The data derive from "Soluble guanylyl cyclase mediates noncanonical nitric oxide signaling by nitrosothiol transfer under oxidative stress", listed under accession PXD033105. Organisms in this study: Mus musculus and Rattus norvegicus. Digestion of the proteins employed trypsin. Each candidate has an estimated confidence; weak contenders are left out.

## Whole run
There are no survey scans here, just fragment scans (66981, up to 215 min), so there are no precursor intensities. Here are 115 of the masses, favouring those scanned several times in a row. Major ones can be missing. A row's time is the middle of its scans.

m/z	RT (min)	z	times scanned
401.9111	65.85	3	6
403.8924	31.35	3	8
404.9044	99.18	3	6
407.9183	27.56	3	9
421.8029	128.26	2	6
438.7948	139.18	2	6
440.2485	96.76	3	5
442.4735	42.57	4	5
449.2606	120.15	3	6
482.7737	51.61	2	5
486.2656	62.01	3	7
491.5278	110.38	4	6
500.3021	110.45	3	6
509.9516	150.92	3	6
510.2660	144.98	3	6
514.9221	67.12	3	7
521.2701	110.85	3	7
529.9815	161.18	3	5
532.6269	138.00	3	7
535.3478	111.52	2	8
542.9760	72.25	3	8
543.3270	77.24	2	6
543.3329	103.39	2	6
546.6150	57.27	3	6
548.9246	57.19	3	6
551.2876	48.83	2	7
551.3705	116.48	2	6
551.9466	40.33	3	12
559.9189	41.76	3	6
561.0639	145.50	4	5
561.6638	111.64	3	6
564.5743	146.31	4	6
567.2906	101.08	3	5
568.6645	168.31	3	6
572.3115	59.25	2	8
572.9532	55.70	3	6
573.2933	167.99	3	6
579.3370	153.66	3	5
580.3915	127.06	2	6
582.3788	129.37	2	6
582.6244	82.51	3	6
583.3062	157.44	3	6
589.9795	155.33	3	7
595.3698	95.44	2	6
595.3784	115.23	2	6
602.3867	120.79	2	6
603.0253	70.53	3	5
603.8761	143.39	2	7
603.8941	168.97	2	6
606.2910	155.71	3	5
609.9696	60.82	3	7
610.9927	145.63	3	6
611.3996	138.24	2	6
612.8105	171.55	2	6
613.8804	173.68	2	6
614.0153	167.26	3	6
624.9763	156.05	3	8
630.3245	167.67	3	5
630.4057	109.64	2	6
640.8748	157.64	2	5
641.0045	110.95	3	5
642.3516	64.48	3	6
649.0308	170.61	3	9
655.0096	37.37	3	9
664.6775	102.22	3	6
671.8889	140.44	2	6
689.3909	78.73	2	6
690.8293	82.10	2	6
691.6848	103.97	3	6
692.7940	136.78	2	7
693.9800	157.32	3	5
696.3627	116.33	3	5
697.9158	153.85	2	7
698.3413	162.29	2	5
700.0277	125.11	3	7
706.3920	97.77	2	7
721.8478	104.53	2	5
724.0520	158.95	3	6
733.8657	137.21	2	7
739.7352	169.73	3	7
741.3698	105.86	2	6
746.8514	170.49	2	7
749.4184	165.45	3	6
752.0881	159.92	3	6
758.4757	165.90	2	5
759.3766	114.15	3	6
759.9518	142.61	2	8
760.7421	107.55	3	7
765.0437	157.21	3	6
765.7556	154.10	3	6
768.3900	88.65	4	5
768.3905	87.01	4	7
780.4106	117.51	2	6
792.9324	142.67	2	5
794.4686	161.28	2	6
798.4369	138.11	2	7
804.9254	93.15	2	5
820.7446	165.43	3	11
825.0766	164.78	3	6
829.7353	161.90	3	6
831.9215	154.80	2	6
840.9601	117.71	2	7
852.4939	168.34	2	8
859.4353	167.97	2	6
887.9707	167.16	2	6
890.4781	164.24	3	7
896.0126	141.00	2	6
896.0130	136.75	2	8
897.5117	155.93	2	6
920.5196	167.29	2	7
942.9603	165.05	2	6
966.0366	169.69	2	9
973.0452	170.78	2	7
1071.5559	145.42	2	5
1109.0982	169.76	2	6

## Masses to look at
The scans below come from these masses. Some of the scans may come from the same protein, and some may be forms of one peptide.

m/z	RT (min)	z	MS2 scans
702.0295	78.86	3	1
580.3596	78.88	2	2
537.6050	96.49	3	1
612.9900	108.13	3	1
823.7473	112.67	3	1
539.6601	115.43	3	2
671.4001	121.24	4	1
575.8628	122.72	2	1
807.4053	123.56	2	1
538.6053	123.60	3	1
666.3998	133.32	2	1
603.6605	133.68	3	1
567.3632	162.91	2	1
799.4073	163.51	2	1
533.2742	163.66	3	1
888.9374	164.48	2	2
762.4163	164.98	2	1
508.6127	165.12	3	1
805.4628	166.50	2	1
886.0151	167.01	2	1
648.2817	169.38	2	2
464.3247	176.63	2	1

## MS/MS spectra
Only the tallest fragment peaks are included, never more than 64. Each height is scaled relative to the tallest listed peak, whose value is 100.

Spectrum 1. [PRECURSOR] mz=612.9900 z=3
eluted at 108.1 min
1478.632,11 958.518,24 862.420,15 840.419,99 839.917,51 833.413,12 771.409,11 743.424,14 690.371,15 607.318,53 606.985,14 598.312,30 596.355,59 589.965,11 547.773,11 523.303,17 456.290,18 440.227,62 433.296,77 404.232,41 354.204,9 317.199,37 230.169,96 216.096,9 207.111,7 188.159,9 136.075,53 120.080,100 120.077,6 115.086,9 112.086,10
Peptide matches:
- [TMT6plex]-SSFRGDTNFYGK[TMT6plex] (99%)
Protein: Methylmalonate-semialdehyde/malonate-semialdehyde dehydrogenase [acylating], mitochondrial (Aldh6a1, Q02253, Rattus norvegicus)
What each peak is: {"R-NH3 immonium": 112.086, "F immonium": 120.080, "Y immonium": 136.075, "internal TN": 216.096, "tag ion": 230.169, "b1": 317.199, "b4++": 354.204, "b2": 404.232, "y2": 433.296, "b6++": 440.227, "a3": 523.303, "b8++": 547.773, "y3": 596.355, "parent-H2O+++": 606.985, "parent-NH3+++": 607.318, "b4-NH3": 690.371, "y4": 743.424, "b6-NH3": 862.420, "y6": 958.518}

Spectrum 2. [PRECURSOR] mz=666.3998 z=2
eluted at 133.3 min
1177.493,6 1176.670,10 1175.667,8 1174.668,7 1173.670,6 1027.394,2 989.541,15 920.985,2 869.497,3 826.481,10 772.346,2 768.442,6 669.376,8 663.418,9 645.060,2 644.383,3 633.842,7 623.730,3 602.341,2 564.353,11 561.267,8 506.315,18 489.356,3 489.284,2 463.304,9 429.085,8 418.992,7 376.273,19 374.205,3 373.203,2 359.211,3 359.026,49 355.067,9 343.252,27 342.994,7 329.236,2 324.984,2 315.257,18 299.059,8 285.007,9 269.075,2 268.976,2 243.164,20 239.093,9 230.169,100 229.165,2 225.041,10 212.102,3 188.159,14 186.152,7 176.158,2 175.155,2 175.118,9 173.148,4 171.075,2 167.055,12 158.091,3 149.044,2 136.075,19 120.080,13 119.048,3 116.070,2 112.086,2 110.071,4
Peptide matches:
- [TMT6plex]-LYYVTSK[TMT6plex] (99%)
Protein: CST complex subunit STN1 (Stn1, Q6AYD2, Rattus norvegicus)
What each peak is: {"Y immonium": 136.075, "tag ion": 230.169, "a1": 315.257, "b1": 343.252, "y1": 376.273, "y2": 463.304, "b2": 506.315, "y3": 564.353, "y4": 663.418, "b3": 669.376, "b4": 768.442, "y5": 826.481, "b5": 869.497, "y6": 989.541}

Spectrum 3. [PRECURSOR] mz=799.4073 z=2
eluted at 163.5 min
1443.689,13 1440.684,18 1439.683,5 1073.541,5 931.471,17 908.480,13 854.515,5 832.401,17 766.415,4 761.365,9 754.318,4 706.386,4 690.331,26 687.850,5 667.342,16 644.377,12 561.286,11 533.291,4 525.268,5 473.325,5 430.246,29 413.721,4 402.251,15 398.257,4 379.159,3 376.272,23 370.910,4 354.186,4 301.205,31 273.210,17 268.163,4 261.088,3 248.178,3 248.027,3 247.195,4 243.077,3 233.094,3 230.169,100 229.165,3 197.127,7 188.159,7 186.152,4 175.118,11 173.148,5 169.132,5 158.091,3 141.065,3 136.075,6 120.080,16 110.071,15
Peptide matches:
- [TMT6plex]-AEMEAAVAAC[Methylthio]K[TMT6plex] (99%)
Protein: Methylmalonate-semialdehyde/malonate-semialdehyde dehydrogenase [acylating], mitochondrial (Aldh6a1, Q02253, Rattus norvegicus)
What each peak is: {"tag ion": 230.169, "internal EM-CO": 233.094, "internal EM-H2O": 243.077, "internal EM": 261.088, "a1": 273.210, "b1": 301.205, "y1": 376.272, "a2": 402.251, "b2": 430.246, "y2": 525.268, "a3": 533.291, "b3": 561.286, "y4": 667.342, "b4": 690.331, "b5": 761.365, "y5": 766.415, "b6": 832.401, "y7": 908.480, "b7": 931.471, "b9": 1073.541}

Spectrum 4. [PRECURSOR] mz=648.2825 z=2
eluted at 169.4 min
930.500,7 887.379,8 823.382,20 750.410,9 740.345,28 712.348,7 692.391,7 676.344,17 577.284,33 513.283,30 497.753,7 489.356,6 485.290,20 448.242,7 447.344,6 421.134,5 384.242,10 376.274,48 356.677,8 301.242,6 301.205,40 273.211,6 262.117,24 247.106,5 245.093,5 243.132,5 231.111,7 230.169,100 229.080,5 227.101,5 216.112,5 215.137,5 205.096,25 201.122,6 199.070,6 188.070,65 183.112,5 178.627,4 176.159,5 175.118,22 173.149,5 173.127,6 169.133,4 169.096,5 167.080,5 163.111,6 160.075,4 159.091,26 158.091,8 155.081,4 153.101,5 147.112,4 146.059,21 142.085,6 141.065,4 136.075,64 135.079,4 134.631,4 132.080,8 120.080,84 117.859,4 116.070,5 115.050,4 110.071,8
Peptide matches:
- [TMT6plex]-AM[Oxidation]EYM[Oxidation]FGW (99%)
Protein: Nucleoporin NUP35 (Nup35, Q68FY1, Rattus norvegicus)
What each peak is: {"F immonium": 120.080, "Y immonium": 136.075, "W immonium": 159.091, "y1": 205.096, "tag ion": 230.169, "y2": 262.117, "a1": 273.211, "b1": 301.205, "b2-CH4SO": 384.242, "b2": 448.242, "b3-CH4SO": 513.283, "b3": 577.284, "b4-CH4SO": 676.344, "a4": 712.348, "b4": 740.345, "b5-CH4SO": 823.382, "b5": 887.379}

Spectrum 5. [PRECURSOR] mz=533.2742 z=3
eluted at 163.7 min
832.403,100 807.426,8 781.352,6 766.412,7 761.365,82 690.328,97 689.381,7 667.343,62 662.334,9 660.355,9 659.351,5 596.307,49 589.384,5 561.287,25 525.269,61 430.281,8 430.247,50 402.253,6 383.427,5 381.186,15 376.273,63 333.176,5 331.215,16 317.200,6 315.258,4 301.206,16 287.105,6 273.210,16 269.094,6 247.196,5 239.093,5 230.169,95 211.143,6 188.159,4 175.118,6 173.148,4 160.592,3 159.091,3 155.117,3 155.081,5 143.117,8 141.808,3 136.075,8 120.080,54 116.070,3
Same neutral mass as scan 3, in a different charge state and at about the same time. Shared peaks include scan 3's b3, b4, b5, b6, y1, y2, y4 and y5.
Peptide matches:
- [TMT6plex]-AEMEAAVAAC[Methylthio]K[TMT6plex] (99%)
Protein: Methylmalonate-semialdehyde/malonate-semialdehyde dehydrogenase [acylating], mitochondrial (Aldh6a1, Q02253, Rattus norvegicus)
What each peak is: {"tag ion": 230.169, "a1": 273.210, "b1": 301.206, "y1": 376.273, "a2": 402.253, "b2": 430.247, "y2": 525.269, "b3": 561.287, "y3": 596.307, "a4": 662.334, "y4": 667.343, "b4": 690.328, "b5": 761.365, "y5": 766.412, "b6": 832.403}

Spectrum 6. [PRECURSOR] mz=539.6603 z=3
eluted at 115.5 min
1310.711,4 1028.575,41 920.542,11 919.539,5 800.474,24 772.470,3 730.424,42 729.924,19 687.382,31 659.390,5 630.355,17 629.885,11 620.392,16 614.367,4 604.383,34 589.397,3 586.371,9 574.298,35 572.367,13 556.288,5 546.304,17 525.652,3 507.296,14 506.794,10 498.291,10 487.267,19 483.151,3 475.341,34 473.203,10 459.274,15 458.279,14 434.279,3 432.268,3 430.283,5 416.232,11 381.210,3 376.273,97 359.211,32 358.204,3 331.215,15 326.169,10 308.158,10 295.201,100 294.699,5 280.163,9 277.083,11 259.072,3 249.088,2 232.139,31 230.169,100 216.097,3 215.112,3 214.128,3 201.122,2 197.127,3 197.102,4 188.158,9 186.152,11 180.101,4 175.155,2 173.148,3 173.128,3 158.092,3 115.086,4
Peptide matches:
- [TMT6plex]-EGASILLDGRK[TMT6plex] (99%)
Protein: Methylmalonate-semialdehyde/malonate-semialdehyde dehydrogenase [acylating], mitochondrial (Aldh6a1, Q02253, Rattus norvegicus)
What each peak is: {"internal SI-CO": 173.128, "internal SI": 201.122, "internal GR": 214.128, "internal GAS": 216.097, "tag ion": 230.169, "y3++": 295.201, "a1": 331.215, "b1": 359.211, "y1": 376.273, "b2": 416.232, "a3": 459.274, "b3": 487.267, "a4": 546.304, "b4-H2O": 556.288, "y3-NH3": 572.367, "b4": 574.298, "y3": 589.397, "y10++": 629.885, "a5": 659.390, "b5": 687.382, "a6": 772.470, "b6": 800.474, "b8": 1028.575}

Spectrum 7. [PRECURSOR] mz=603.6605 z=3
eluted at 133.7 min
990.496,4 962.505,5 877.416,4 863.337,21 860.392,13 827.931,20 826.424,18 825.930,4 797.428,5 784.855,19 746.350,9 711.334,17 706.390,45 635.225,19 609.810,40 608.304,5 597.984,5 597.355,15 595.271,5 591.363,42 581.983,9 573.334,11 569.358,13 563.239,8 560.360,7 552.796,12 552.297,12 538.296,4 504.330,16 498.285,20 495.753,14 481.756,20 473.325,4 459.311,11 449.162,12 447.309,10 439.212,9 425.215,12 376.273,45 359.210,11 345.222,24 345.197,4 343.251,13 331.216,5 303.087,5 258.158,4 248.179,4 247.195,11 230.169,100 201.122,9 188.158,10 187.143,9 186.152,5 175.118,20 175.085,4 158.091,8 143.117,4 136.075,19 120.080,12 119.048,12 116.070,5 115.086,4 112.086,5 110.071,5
Peptide matches:
- [TMT6plex]-ERVC[Methylthio]NLIDSGAK[TMT6plex] (99%)
Protein: Methylmalonate-semialdehyde/malonate-semialdehyde dehydrogenase [acylating], mitochondrial (Aldh6a1, Q02253, Rattus norvegicus)
What each peak is: {"R-NH3 immonium": 112.086, "tag ion": 230.169, "b2++": 258.158, "a1": 331.216, "b1": 359.210, "y1": 376.273, "b5++": 439.212, "y2": 447.309, "b6++": 495.753, "b2-NH3": 498.285, "y3": 504.330, "b7++": 552.297, "b7++ iso1": 552.796, "y4": 591.363, "b3-NH3": 597.355, "parent-NH3+++": 597.984, "b8++": 609.810, "y5": 706.390, "b4-NH3": 746.350, "b5-NH3": 860.392, "b5": 877.416, "a6": 962.505, "b6": 990.496}

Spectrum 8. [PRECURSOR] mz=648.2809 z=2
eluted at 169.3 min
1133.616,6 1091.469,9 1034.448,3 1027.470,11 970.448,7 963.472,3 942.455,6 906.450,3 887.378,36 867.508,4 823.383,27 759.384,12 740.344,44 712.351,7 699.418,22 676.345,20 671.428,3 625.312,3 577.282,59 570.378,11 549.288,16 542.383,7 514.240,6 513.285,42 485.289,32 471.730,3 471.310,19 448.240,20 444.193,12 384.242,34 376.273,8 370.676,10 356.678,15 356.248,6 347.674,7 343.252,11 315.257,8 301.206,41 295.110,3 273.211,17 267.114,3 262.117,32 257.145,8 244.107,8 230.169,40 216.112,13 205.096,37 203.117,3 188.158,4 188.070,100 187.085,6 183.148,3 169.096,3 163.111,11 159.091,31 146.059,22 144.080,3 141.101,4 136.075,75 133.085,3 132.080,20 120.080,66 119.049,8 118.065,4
The same precursor as scan 4 and at about the same time. Shared peaks include scan 4's b1, b2, b3, b4, b5, y1 and y2.
Peptide matches:
- [TMT6plex]-AM[Oxidation]EYM[Oxidation]FGW (99%)
Protein: Nucleoporin NUP35 (Nup35, Q68FY1, Rattus norvegicus)
What each peak is: {"F immonium": 120.080, "Y immonium": 136.075, "W immonium": 159.091, "y1-H2O": 187.085, "y1": 205.096, "tag ion": 230.169, "y2-H2O": 244.107, "y2": 262.117, "internal M[Oxidation]F-CO": 267.114, "a1": 273.211, "internal M[Oxidation]F": 295.110, "b1": 301.206, "b2-CH4SO": 384.242, "b2": 448.240, "b3-CH4SO": 513.285, "a3": 549.288, "b3": 577.282, "b4-CH4SO": 676.345, "a4": 712.351, "b4": 740.344, "b5-CH4SO": 823.383, "b5": 887.378, "b6-CH4SO": 970.448, "b7-CH4SO": 1027.470, "b6": 1034.448, "b7": 1091.469}

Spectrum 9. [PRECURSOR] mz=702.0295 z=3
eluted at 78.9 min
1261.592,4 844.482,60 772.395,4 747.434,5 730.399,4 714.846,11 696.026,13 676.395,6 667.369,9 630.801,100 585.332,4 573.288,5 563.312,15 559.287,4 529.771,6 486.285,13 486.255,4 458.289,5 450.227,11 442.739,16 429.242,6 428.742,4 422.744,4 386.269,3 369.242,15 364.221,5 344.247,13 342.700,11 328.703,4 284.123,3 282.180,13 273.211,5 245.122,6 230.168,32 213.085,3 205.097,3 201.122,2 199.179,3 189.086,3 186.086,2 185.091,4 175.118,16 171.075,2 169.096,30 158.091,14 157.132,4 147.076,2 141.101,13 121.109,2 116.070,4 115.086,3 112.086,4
Peptide matches:
- [TMT6plex]-RPSNAESSSDPAILSTSR (99%)
Protein: CST complex subunit STN1 (Stn1, Q6AYD2, Rattus norvegicus)
What each peak is: {"R-NH3 immonium": 112.086, "internal PA-CO": 141.101, "y1-NH3": 158.091, "internal PA": 169.096, "internal ST-H2O": 171.075, "y1": 175.118, "internal PS": 185.091, "internal NA": 186.086, "internal ST": 189.086, "internal LS": 201.122, "internal DP": 213.085, "tag ion": 230.168, "y2-NH3": 245.122, "internal PAI": 282.180, "internal DPA": 284.123, "b4++": 342.700, "b1": 386.269, "y8++": 422.744, "b6++": 442.739, "y4": 450.227, "b7++": 486.255, "b8++": 529.771, "y5": 563.312, "b9++": 573.288, "b10++": 630.801, "b4-NH3": 667.369, "y6": 676.395, "parent-H2O+++": 696.026, "b12++": 714.846, "y7-NH3": 730.399, "y7": 747.434, "y8": 844.482}

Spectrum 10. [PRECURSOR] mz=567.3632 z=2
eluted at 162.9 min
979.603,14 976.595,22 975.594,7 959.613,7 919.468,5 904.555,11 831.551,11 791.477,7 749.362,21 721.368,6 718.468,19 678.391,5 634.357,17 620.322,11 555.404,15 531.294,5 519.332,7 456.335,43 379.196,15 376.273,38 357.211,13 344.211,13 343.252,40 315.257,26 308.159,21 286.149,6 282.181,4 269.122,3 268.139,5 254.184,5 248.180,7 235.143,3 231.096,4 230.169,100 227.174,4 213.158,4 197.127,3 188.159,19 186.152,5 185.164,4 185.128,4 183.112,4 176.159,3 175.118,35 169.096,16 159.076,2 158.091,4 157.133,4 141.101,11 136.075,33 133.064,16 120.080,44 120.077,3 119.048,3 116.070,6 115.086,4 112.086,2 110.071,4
Peptide matches:
- [TMT6plex]-LLVYLQR (98%)
Protein: Thiamine-triphosphatase (Thtpa, Q8CGV7, Rattus norvegicus)
What each peak is: {"R-NH3 immonium": 112.086, "Y immonium": 136.075, "y1-NH3": 158.091, "y1": 175.118, "tag ion": 230.169, "y2-NH3": 286.149, "a1": 315.257, "b1": 343.252, "b2": 456.335, "b3": 555.404, "y5": 678.391, "b4": 718.468, "y6": 791.477, "b5": 831.551, "b6": 959.613}

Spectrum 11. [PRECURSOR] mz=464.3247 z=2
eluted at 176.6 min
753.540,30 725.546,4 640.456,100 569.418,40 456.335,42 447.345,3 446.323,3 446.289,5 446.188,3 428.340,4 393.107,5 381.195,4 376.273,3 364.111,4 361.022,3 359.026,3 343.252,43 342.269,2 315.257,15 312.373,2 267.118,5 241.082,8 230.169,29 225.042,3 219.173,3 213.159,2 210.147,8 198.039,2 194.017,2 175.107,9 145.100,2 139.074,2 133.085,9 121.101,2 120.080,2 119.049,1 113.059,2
Peptide matches: no confident match

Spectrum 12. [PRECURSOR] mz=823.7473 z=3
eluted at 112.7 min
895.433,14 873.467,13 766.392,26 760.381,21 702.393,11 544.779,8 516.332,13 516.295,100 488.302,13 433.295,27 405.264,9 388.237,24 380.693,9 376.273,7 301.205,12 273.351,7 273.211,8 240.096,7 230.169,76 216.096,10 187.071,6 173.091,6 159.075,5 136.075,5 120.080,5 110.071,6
Peptide matches:
- [TMT6plex]-ASQPM[Oxidation]LNTTGSLQEGEM[Oxidation]GK[TMT6plex] (99%)
Protein: C-type lectin domain family 2 member D11 (Clec2d11, Q0H8B9, Rattus norvegicus)
What each peak is: {"internal TG": 159.075, "internal EG": 187.071, "internal SQ": 216.096, "tag ion": 230.169, "a1": 273.211, "b1": 301.205, "y1": 376.273, "b2": 388.237, "y2": 433.295, "a3": 488.302, "b3": 516.295, "y3-CH4SO": 516.332, "y5-CH4SO": 702.393, "b5": 760.381, "y5": 766.392, "b6": 873.467, "y6": 895.433}

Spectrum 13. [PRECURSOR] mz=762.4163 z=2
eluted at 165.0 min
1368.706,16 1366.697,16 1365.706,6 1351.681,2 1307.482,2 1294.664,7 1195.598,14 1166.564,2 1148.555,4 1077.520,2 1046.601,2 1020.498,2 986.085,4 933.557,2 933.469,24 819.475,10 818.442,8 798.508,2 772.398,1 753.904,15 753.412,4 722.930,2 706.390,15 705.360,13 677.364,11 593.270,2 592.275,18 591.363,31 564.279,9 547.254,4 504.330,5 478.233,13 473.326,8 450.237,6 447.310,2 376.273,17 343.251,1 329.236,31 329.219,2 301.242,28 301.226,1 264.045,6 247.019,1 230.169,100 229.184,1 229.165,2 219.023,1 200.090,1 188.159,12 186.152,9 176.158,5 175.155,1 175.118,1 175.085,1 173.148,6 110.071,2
Relative to scan 7, this peptide measures about 285.14 Da lighter. Recurring here: that scan's y1, y2, y3, y4 and y5. Moved by the same mass: that scan's b5 to 592.275 (b3 here), b6 to 705.360 (b4 here).
Peptide matches:
- [TMT6plex]-VC[Methylthio]NLIDSGAK[TMT6plex] (99%)
Protein: Methylmalonate-semialdehyde/malonate-semialdehyde dehydrogenase [acylating], mitochondrial (Aldh6a1, Q02253, Rattus norvegicus)
What each peak is: {"tag ion": 230.169, "internal C[Methylthio]N": 264.045, "a1": 301.242, "b1": 329.236, "y1": 376.273, "y2": 447.310, "a2": 450.237, "b2": 478.233, "y3": 504.330, "a3": 564.279, "y4": 591.363, "b3": 592.275, "a4": 677.364, "b4": 705.360, "y5": 706.390, "parent-H2O++": 753.412, "parent-NH3++": 753.904, "b5": 818.442, "y6": 819.475, "b6": 933.469, "b7": 1020.498, "y8": 1046.601, "b8": 1077.520, "b9": 1148.555, "y9": 1195.598}

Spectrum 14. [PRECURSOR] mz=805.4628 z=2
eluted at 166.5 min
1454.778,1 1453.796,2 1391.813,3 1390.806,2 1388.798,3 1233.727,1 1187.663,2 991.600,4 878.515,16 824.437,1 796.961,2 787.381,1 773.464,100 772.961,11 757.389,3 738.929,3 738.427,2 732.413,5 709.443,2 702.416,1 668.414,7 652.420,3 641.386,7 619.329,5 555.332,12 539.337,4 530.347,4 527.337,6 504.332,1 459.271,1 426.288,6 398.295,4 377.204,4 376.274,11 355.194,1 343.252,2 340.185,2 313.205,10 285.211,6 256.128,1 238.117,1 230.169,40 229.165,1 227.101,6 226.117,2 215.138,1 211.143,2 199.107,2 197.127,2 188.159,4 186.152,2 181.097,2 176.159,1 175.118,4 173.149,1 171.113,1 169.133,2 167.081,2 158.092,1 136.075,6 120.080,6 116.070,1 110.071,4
Peptide matches:
- [TMT6plex]-M[Oxidation]LELPELYK[TMT6plex] (99%)
Protein: CST complex subunit STN1 (Stn1, Q6AYD2, Rattus norvegicus)
What each peak is: {"Y immonium": 136.075, "tag ion": 230.169, "y1": 376.274, "b1": 377.204, "b2-CH4SO": 426.288, "y2": 539.337, "b3-CH4SO": 555.332, "b3": 619.329, "y3": 652.420, "b4-CH4SO": 668.414, "b4": 732.413, "parent-CH4SO++": 773.464, "y5": 878.515, "y6": 991.600, "y8": 1233.727}

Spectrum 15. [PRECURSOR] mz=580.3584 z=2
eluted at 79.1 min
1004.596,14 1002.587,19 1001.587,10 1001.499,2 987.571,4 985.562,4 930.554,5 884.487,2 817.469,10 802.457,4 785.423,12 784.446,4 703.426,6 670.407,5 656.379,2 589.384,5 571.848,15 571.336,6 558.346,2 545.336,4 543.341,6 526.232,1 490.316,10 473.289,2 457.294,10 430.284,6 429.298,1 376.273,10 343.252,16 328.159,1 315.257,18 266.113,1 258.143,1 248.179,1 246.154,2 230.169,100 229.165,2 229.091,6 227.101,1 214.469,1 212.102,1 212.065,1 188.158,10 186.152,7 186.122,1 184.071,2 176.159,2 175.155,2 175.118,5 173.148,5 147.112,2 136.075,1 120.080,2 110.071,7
Peptide matches: not identified

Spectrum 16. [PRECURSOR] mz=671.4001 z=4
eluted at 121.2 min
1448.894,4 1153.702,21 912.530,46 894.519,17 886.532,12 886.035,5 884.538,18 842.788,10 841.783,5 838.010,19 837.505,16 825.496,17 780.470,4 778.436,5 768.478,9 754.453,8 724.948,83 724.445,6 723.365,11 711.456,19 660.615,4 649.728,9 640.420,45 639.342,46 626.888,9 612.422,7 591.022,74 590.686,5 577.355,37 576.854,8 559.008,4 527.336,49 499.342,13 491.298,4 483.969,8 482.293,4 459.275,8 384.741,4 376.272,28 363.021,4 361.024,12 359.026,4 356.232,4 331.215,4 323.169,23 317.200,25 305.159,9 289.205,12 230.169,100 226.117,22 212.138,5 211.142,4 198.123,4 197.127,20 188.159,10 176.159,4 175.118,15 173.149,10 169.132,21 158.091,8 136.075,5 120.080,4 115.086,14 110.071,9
Peptide matches:
- [TMT6plex]-SPLLAGGSPPQPVVPAHK[TMT6plex]DK[TMT6plex] (99%)
Protein: Nucleoporin NUP35 (Nup35, Q68FY1, Rattus norvegicus)
What each peak is: {"H immonium": 110.071, "internal PV-CO": 169.132, "internal PV": 197.127, "internal PQ-CO": 198.123, "internal PL": 211.142, "internal PQ": 226.117, "tag ion": 230.169, "a1": 289.205, "b1": 317.200, "internal PPQ": 323.169, "y1": 376.272, "y2": 491.298, "a3": 499.342, "b3": 527.336, "y6++": 577.355, "y12+++": 591.022, "a4": 612.422, "y7++": 626.888, "b4": 640.420, "b5": 711.456, "y9++": 724.948, "b6": 768.478, "internal PAHK[TMT6plex]D": 778.436, "y10-NH3++": 780.470, "b7": 825.496, "y11++": 837.505, "y11++ iso1": 838.010, "a8": 884.538, "y12++": 886.035, "b8-H2O": 894.519, "b8": 912.530, "y6": 1153.702, "y9": 1448.894}

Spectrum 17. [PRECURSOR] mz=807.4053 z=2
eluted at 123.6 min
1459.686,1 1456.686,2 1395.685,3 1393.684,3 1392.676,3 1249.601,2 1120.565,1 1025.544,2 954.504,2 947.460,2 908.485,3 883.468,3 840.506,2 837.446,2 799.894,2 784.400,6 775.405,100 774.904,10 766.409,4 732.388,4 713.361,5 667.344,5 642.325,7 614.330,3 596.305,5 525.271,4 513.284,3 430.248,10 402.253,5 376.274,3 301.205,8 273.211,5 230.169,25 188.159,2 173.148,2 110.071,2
Compared with scan 5, the neutral mass is about 16.00 Da heavier. Shared peaks include scan 5's b1, b2, y1, y2, y3, y4 and y5.
Peptide matches:
- [TMT6plex]-AEM[Oxidation]EAAVAAC[Methylthio]K[TMT6plex] (99%)
Protein: Methylmalonate-semialdehyde/malonate-semialdehyde dehydrogenase [acylating], mitochondrial (Aldh6a1, Q02253, Rattus norvegicus)
What each peak is: {"tag ion": 230.169, "a1": 273.211, "b1": 301.205, "y1": 376.274, "a2": 402.253, "b2": 430.248, "b3-CH4SO": 513.284, "y2": 525.271, "y3": 596.305, "b4-CH4SO": 642.325, "y4": 667.344, "b5-CH4SO": 713.361, "y5": 766.409, "parent-CH4SO++": 775.405, "b6-CH4SO": 784.400, "y6": 837.446, "b7-CH4SO": 883.468, "y7": 908.485, "b7": 947.460, "b8-CH4SO": 954.504, "b9-CH4SO": 1025.544, "y9-CH4SO": 1120.565, "y10-CH4SO": 1249.601}

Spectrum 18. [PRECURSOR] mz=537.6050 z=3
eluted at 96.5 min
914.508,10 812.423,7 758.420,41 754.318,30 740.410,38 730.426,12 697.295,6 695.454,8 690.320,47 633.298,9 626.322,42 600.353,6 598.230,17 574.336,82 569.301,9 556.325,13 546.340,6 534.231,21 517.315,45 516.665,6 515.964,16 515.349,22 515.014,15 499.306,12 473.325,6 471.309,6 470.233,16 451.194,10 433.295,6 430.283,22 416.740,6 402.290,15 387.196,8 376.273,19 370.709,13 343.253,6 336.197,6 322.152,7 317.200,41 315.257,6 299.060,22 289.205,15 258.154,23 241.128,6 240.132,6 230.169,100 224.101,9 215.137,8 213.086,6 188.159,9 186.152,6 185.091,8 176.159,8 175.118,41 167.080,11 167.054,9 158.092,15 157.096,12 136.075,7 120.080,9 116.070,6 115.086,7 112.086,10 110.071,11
Peptide matches:
- [TMT6plex]-SISGPSVGVM[Oxidation]EM[Oxidation]R (99%)
Protein: Nucleoporin NUP35 (Nup35, Q68FY1, Rattus norvegicus)
What each peak is: {"R-NH3 immonium": 112.086, "internal VG": 157.096, "y1-NH3": 158.092, "internal PS-H2O": 167.080, "y1": 175.118, "internal PS": 185.091, "tag ion": 230.169, "y2-CH4SO": 258.154, "a1": 289.205, "b1": 317.200, "y2": 322.152, "y3-CH4SO": 387.196, "a2": 402.290, "b2": 430.283, "y3": 451.194, "b3-H2O": 499.306, "b3": 517.315, "y4-CH4SO": 534.231, "a4": 546.340, "b4-H2O": 556.325, "b4": 574.336, "y4": 598.230, "y5-CH4SO": 633.298, "y6-CH4SO": 690.320, "y5": 697.295, "a6": 730.426, "b6-H2O": 740.410, "y6": 754.318, "b6": 758.420, "b8": 914.508}

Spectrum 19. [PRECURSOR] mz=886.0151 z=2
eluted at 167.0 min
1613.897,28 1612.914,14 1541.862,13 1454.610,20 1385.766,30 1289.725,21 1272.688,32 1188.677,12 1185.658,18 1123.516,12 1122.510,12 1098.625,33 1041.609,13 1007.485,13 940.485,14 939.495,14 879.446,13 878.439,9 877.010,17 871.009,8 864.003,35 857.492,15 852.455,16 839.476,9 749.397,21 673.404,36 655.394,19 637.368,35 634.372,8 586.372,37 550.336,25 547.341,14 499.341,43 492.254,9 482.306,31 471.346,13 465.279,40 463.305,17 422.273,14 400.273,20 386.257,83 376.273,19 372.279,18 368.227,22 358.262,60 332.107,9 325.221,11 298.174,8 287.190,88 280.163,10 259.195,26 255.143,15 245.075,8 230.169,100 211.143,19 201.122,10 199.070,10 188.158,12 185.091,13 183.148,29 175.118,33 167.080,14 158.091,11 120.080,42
Peptide matches:
- [TMT6plex]-GVLSSPSLAFTPPIR (99%)
Protein: Nucleoporin NUP35 (Nup35, Q68FY1, Rattus norvegicus)
What each peak is: {"F immonium": 120.080, "y1-NH3": 158.091, "internal SP-H2O": 167.080, "y1": 175.118, "internal PI-CO": 183.148, "internal SP": 185.091, "internal LS": 201.122, "internal PI": 211.143, "tag ion": 230.169, "a1": 259.195, "internal PSL-H2O": 280.163, "b1": 287.190, "internal PSL": 298.174, "a2": 358.262, "y3-NH3": 368.227, "b2": 386.257, "y4-NH3": 465.279, "a3": 471.346, "y4": 482.306, "b3": 499.341, "b4": 586.372, "b5-H2O": 655.394, "b5": 673.404, "b7-H2O": 839.476, "b7": 857.492, "parent-H2O++": 877.010, "b9": 1041.609, "y10": 1098.625, "y11": 1185.658, "b10": 1188.677, "y12": 1272.688, "b11": 1289.725, "y13": 1385.766}

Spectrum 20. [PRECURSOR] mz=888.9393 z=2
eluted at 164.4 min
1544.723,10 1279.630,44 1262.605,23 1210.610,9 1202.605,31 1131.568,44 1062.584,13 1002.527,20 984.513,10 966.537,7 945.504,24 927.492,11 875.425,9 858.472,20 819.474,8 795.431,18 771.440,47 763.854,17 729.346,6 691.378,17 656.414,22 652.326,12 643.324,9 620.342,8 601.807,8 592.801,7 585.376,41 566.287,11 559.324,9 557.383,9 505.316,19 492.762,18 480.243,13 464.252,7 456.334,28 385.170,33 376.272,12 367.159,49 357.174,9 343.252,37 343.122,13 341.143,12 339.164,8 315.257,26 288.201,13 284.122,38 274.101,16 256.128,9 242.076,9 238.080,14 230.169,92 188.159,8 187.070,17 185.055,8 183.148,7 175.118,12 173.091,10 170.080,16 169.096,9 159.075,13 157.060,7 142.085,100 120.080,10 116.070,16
Peptide matches:
- [TMT6plex]-LLEADSSGEATGDSVP (90%)
Protein: Thiamine-triphosphatase (Thtpa, Q8CGV7, Rattus norvegicus)
What each peak is: {"y1": 116.070, "tag ion": 230.169, "internal ADS": 274.101, "a1": 315.257, "b1": 343.252, "b2": 456.334, "a3": 557.383, "b3": 585.376, "b4": 656.414, "b5": 771.440, "b6": 858.472, "b7-H2O": 927.492, "b7": 945.504, "b8-H2O": 984.513, "b8": 1002.527, "b9": 1131.568, "b10": 1202.605, "b14-H2O": 1544.723}

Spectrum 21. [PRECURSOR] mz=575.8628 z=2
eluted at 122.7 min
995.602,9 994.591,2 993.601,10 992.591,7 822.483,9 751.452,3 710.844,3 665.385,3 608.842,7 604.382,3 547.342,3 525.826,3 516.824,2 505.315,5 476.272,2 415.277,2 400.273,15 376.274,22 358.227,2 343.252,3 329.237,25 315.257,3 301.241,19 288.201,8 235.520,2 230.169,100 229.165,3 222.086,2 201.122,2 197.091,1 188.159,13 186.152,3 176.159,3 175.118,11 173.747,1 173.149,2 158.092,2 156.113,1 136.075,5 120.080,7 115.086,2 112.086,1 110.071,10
Peptide matches: unknown

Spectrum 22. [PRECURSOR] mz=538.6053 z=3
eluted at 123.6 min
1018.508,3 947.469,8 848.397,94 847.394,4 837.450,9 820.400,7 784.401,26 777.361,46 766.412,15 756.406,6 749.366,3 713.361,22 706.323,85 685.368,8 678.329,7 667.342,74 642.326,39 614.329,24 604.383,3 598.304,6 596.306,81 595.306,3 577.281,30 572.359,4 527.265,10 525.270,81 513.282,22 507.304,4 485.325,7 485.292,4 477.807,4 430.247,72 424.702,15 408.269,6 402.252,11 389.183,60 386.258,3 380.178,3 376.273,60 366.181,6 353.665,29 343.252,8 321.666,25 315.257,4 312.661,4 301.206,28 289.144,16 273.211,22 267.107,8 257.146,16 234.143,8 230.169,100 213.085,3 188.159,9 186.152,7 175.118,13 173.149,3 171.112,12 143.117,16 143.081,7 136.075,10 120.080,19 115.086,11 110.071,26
The same neutral mass as scan 17, in a different charge state and at about the same time. The peaks in common include scan 17's b2, b7, y1, y2, y3, y4, y5 and y6.
Peptide matches:
- [TMT6plex]-AEM[Oxidation]EAAVAAC[Methylthio]K[TMT6plex] (99%)
Protein: Methylmalonate-semialdehyde/malonate-semialdehyde dehydrogenase [acylating], mitochondrial (Aldh6a1, Q02253, Rattus norvegicus)
What each peak is: {"internal AA-CO": 115.086, "internal AA": 143.081, "internal AV-CO": 143.117, "internal AV": 171.112, "tag ion": 230.169, "a1": 273.211, "b1": 301.206, "y1": 376.273, "a2": 402.252, "b2": 430.247, "b3-CH4SO": 513.282, "y2": 525.270, "b3": 577.281, "y3": 596.306, "b4-CH4SO": 642.326, "y4": 667.342, "a4": 678.329, "b4": 706.323, "b5-CH4SO": 713.361, "a5": 749.366, "y5": 766.412, "b5": 777.361, "b6-CH4SO": 784.401, "a6": 820.400, "y6": 837.450, "b6": 848.397, "b7": 947.469, "b8": 1018.508}

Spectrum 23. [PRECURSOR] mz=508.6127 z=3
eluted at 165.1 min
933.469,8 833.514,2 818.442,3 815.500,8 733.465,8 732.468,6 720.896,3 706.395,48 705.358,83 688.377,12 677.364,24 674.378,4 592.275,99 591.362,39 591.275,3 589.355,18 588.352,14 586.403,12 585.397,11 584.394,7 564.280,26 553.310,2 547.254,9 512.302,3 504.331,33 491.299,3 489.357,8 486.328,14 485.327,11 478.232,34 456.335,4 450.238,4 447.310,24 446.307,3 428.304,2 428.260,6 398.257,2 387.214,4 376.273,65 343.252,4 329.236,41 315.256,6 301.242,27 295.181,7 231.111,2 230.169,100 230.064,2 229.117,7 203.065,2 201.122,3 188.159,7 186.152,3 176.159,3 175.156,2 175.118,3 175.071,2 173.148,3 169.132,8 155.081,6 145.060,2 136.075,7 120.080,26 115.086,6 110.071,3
Same neutral mass as scan 13, in a different charge state and at about the same time. The peaks in common include scan 13's b4, b5, b6, y1, y2, y3, y4 and y5.
Peptide matches:
- [TMT6plex]-VC[Methylthio]NLIDSGAK[TMT6plex] (99%)
Protein: Methylmalonate-semialdehyde/malonate-semialdehyde dehydrogenase [acylating], mitochondrial (Aldh6a1, Q02253, Rattus norvegicus)
What each peak is: {"internal SG": 145.060, "internal DS-CO": 175.071, "internal ID-CO": 201.122, "internal DS": 203.065, "internal ID": 229.117, "tag ion": 230.169, "a1": 301.242, "b1": 329.236, "y1": 376.273, "y2": 447.310, "a2": 450.238, "b2": 478.232, "y3": 504.331, "a3": 564.280, "y4": 591.362, "b3": 592.275, "a4": 677.364, "y5-H2O": 688.377, "b4": 705.358, "y5": 706.395, "b5": 818.442, "b6": 933.469}

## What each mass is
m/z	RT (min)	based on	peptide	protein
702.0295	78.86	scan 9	[TMT6plex]-RPSNAESSSDPAILSTSR	Stn1
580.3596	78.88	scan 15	not assigned	-
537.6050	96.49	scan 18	[TMT6plex]-SISGPSVGVM[Oxidation]EM[Oxidation]R	Nup35
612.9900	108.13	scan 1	[TMT6plex]-SSFRGDTNFYGK[TMT6plex]	Aldh6a1
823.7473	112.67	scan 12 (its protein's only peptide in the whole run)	[TMT6plex]-ASQPM[Oxidation]LNTTGSLQEGEM[Oxidation]GK[TMT6plex]	Clec2d11 (rests on one peptide)
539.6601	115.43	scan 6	[TMT6plex]-EGASILLDGRK[TMT6plex]	Aldh6a1
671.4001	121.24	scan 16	[TMT6plex]-SPLLAGGSPPQPVVPAHK[TMT6plex]DK[TMT6plex]	Nup35
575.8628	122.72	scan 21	not assigned	-
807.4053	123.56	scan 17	[TMT6plex]-AEM[Oxidation]EAAVAAC[Methylthio]K[TMT6plex]	Aldh6a1
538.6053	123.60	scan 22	[TMT6plex]-AEM[Oxidation]EAAVAAC[Methylthio]K[TMT6plex]	Aldh6a1
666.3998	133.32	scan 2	[TMT6plex]-LYYVTSK[TMT6plex]	Stn1
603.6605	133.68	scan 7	[TMT6plex]-ERVC[Methylthio]NLIDSGAK[TMT6plex]	Aldh6a1
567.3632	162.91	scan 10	[TMT6plex]-LLVYLQR	Thtpa
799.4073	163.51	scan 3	[TMT6plex]-AEMEAAVAAC[Methylthio]K[TMT6plex]	Aldh6a1
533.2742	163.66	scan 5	[TMT6plex]-AEMEAAVAAC[Methylthio]K[TMT6plex]	Aldh6a1
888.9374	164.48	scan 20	[TMT6plex]-LLEADSSGEATGDSVP	Thtpa
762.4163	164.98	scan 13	[TMT6plex]-VC[Methylthio]NLIDSGAK[TMT6plex]	Aldh6a1
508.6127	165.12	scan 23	[TMT6plex]-VC[Methylthio]NLIDSGAK[TMT6plex]	Aldh6a1
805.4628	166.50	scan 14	[TMT6plex]-M[Oxidation]LELPELYK[TMT6plex]	Stn1
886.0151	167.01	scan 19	[TMT6plex]-GVLSSPSLAFTPPIR	Nup35
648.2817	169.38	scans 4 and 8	[TMT6plex]-AM[Oxidation]EYM[Oxidation]FGW	Nup35
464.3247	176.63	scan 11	not assigned	-

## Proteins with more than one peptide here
- Scans 1, 3, 5, 6, 7, 13, 17, 22 and 23: 5 peptides of Methylmalonate-semialdehyde/malonate-semialdehyde dehydrogenase [acylating], mitochondrial (Aldh6a1, Q02253, Rattus norvegicus). These scans cover residues 77-87, 365-387 and 489-500 of its 535 residues.
- Scans 2, 9 and 14: 3 peptides of CST complex subunit STN1 (Stn1, Q6AYD2, Rattus norvegicus). These scans cover residues 98-115, 177-185 and 299-305 of its 408 residues.
- Scans 4, 8, 16, 18 and 19: 4 peptides of Nucleoporin NUP35 (Nup35, Q68FY1, Rattus norvegicus). These scans cover residues 53-85, 254-268 and 318-325 of its 325 residues.
- Scans 10 and 20: 2 peptides of Thiamine-triphosphatase (Thtpa, Q8CGV7, Rattus norvegicus). These scans cover residues 194-200 and 209-224 of its 224 residues.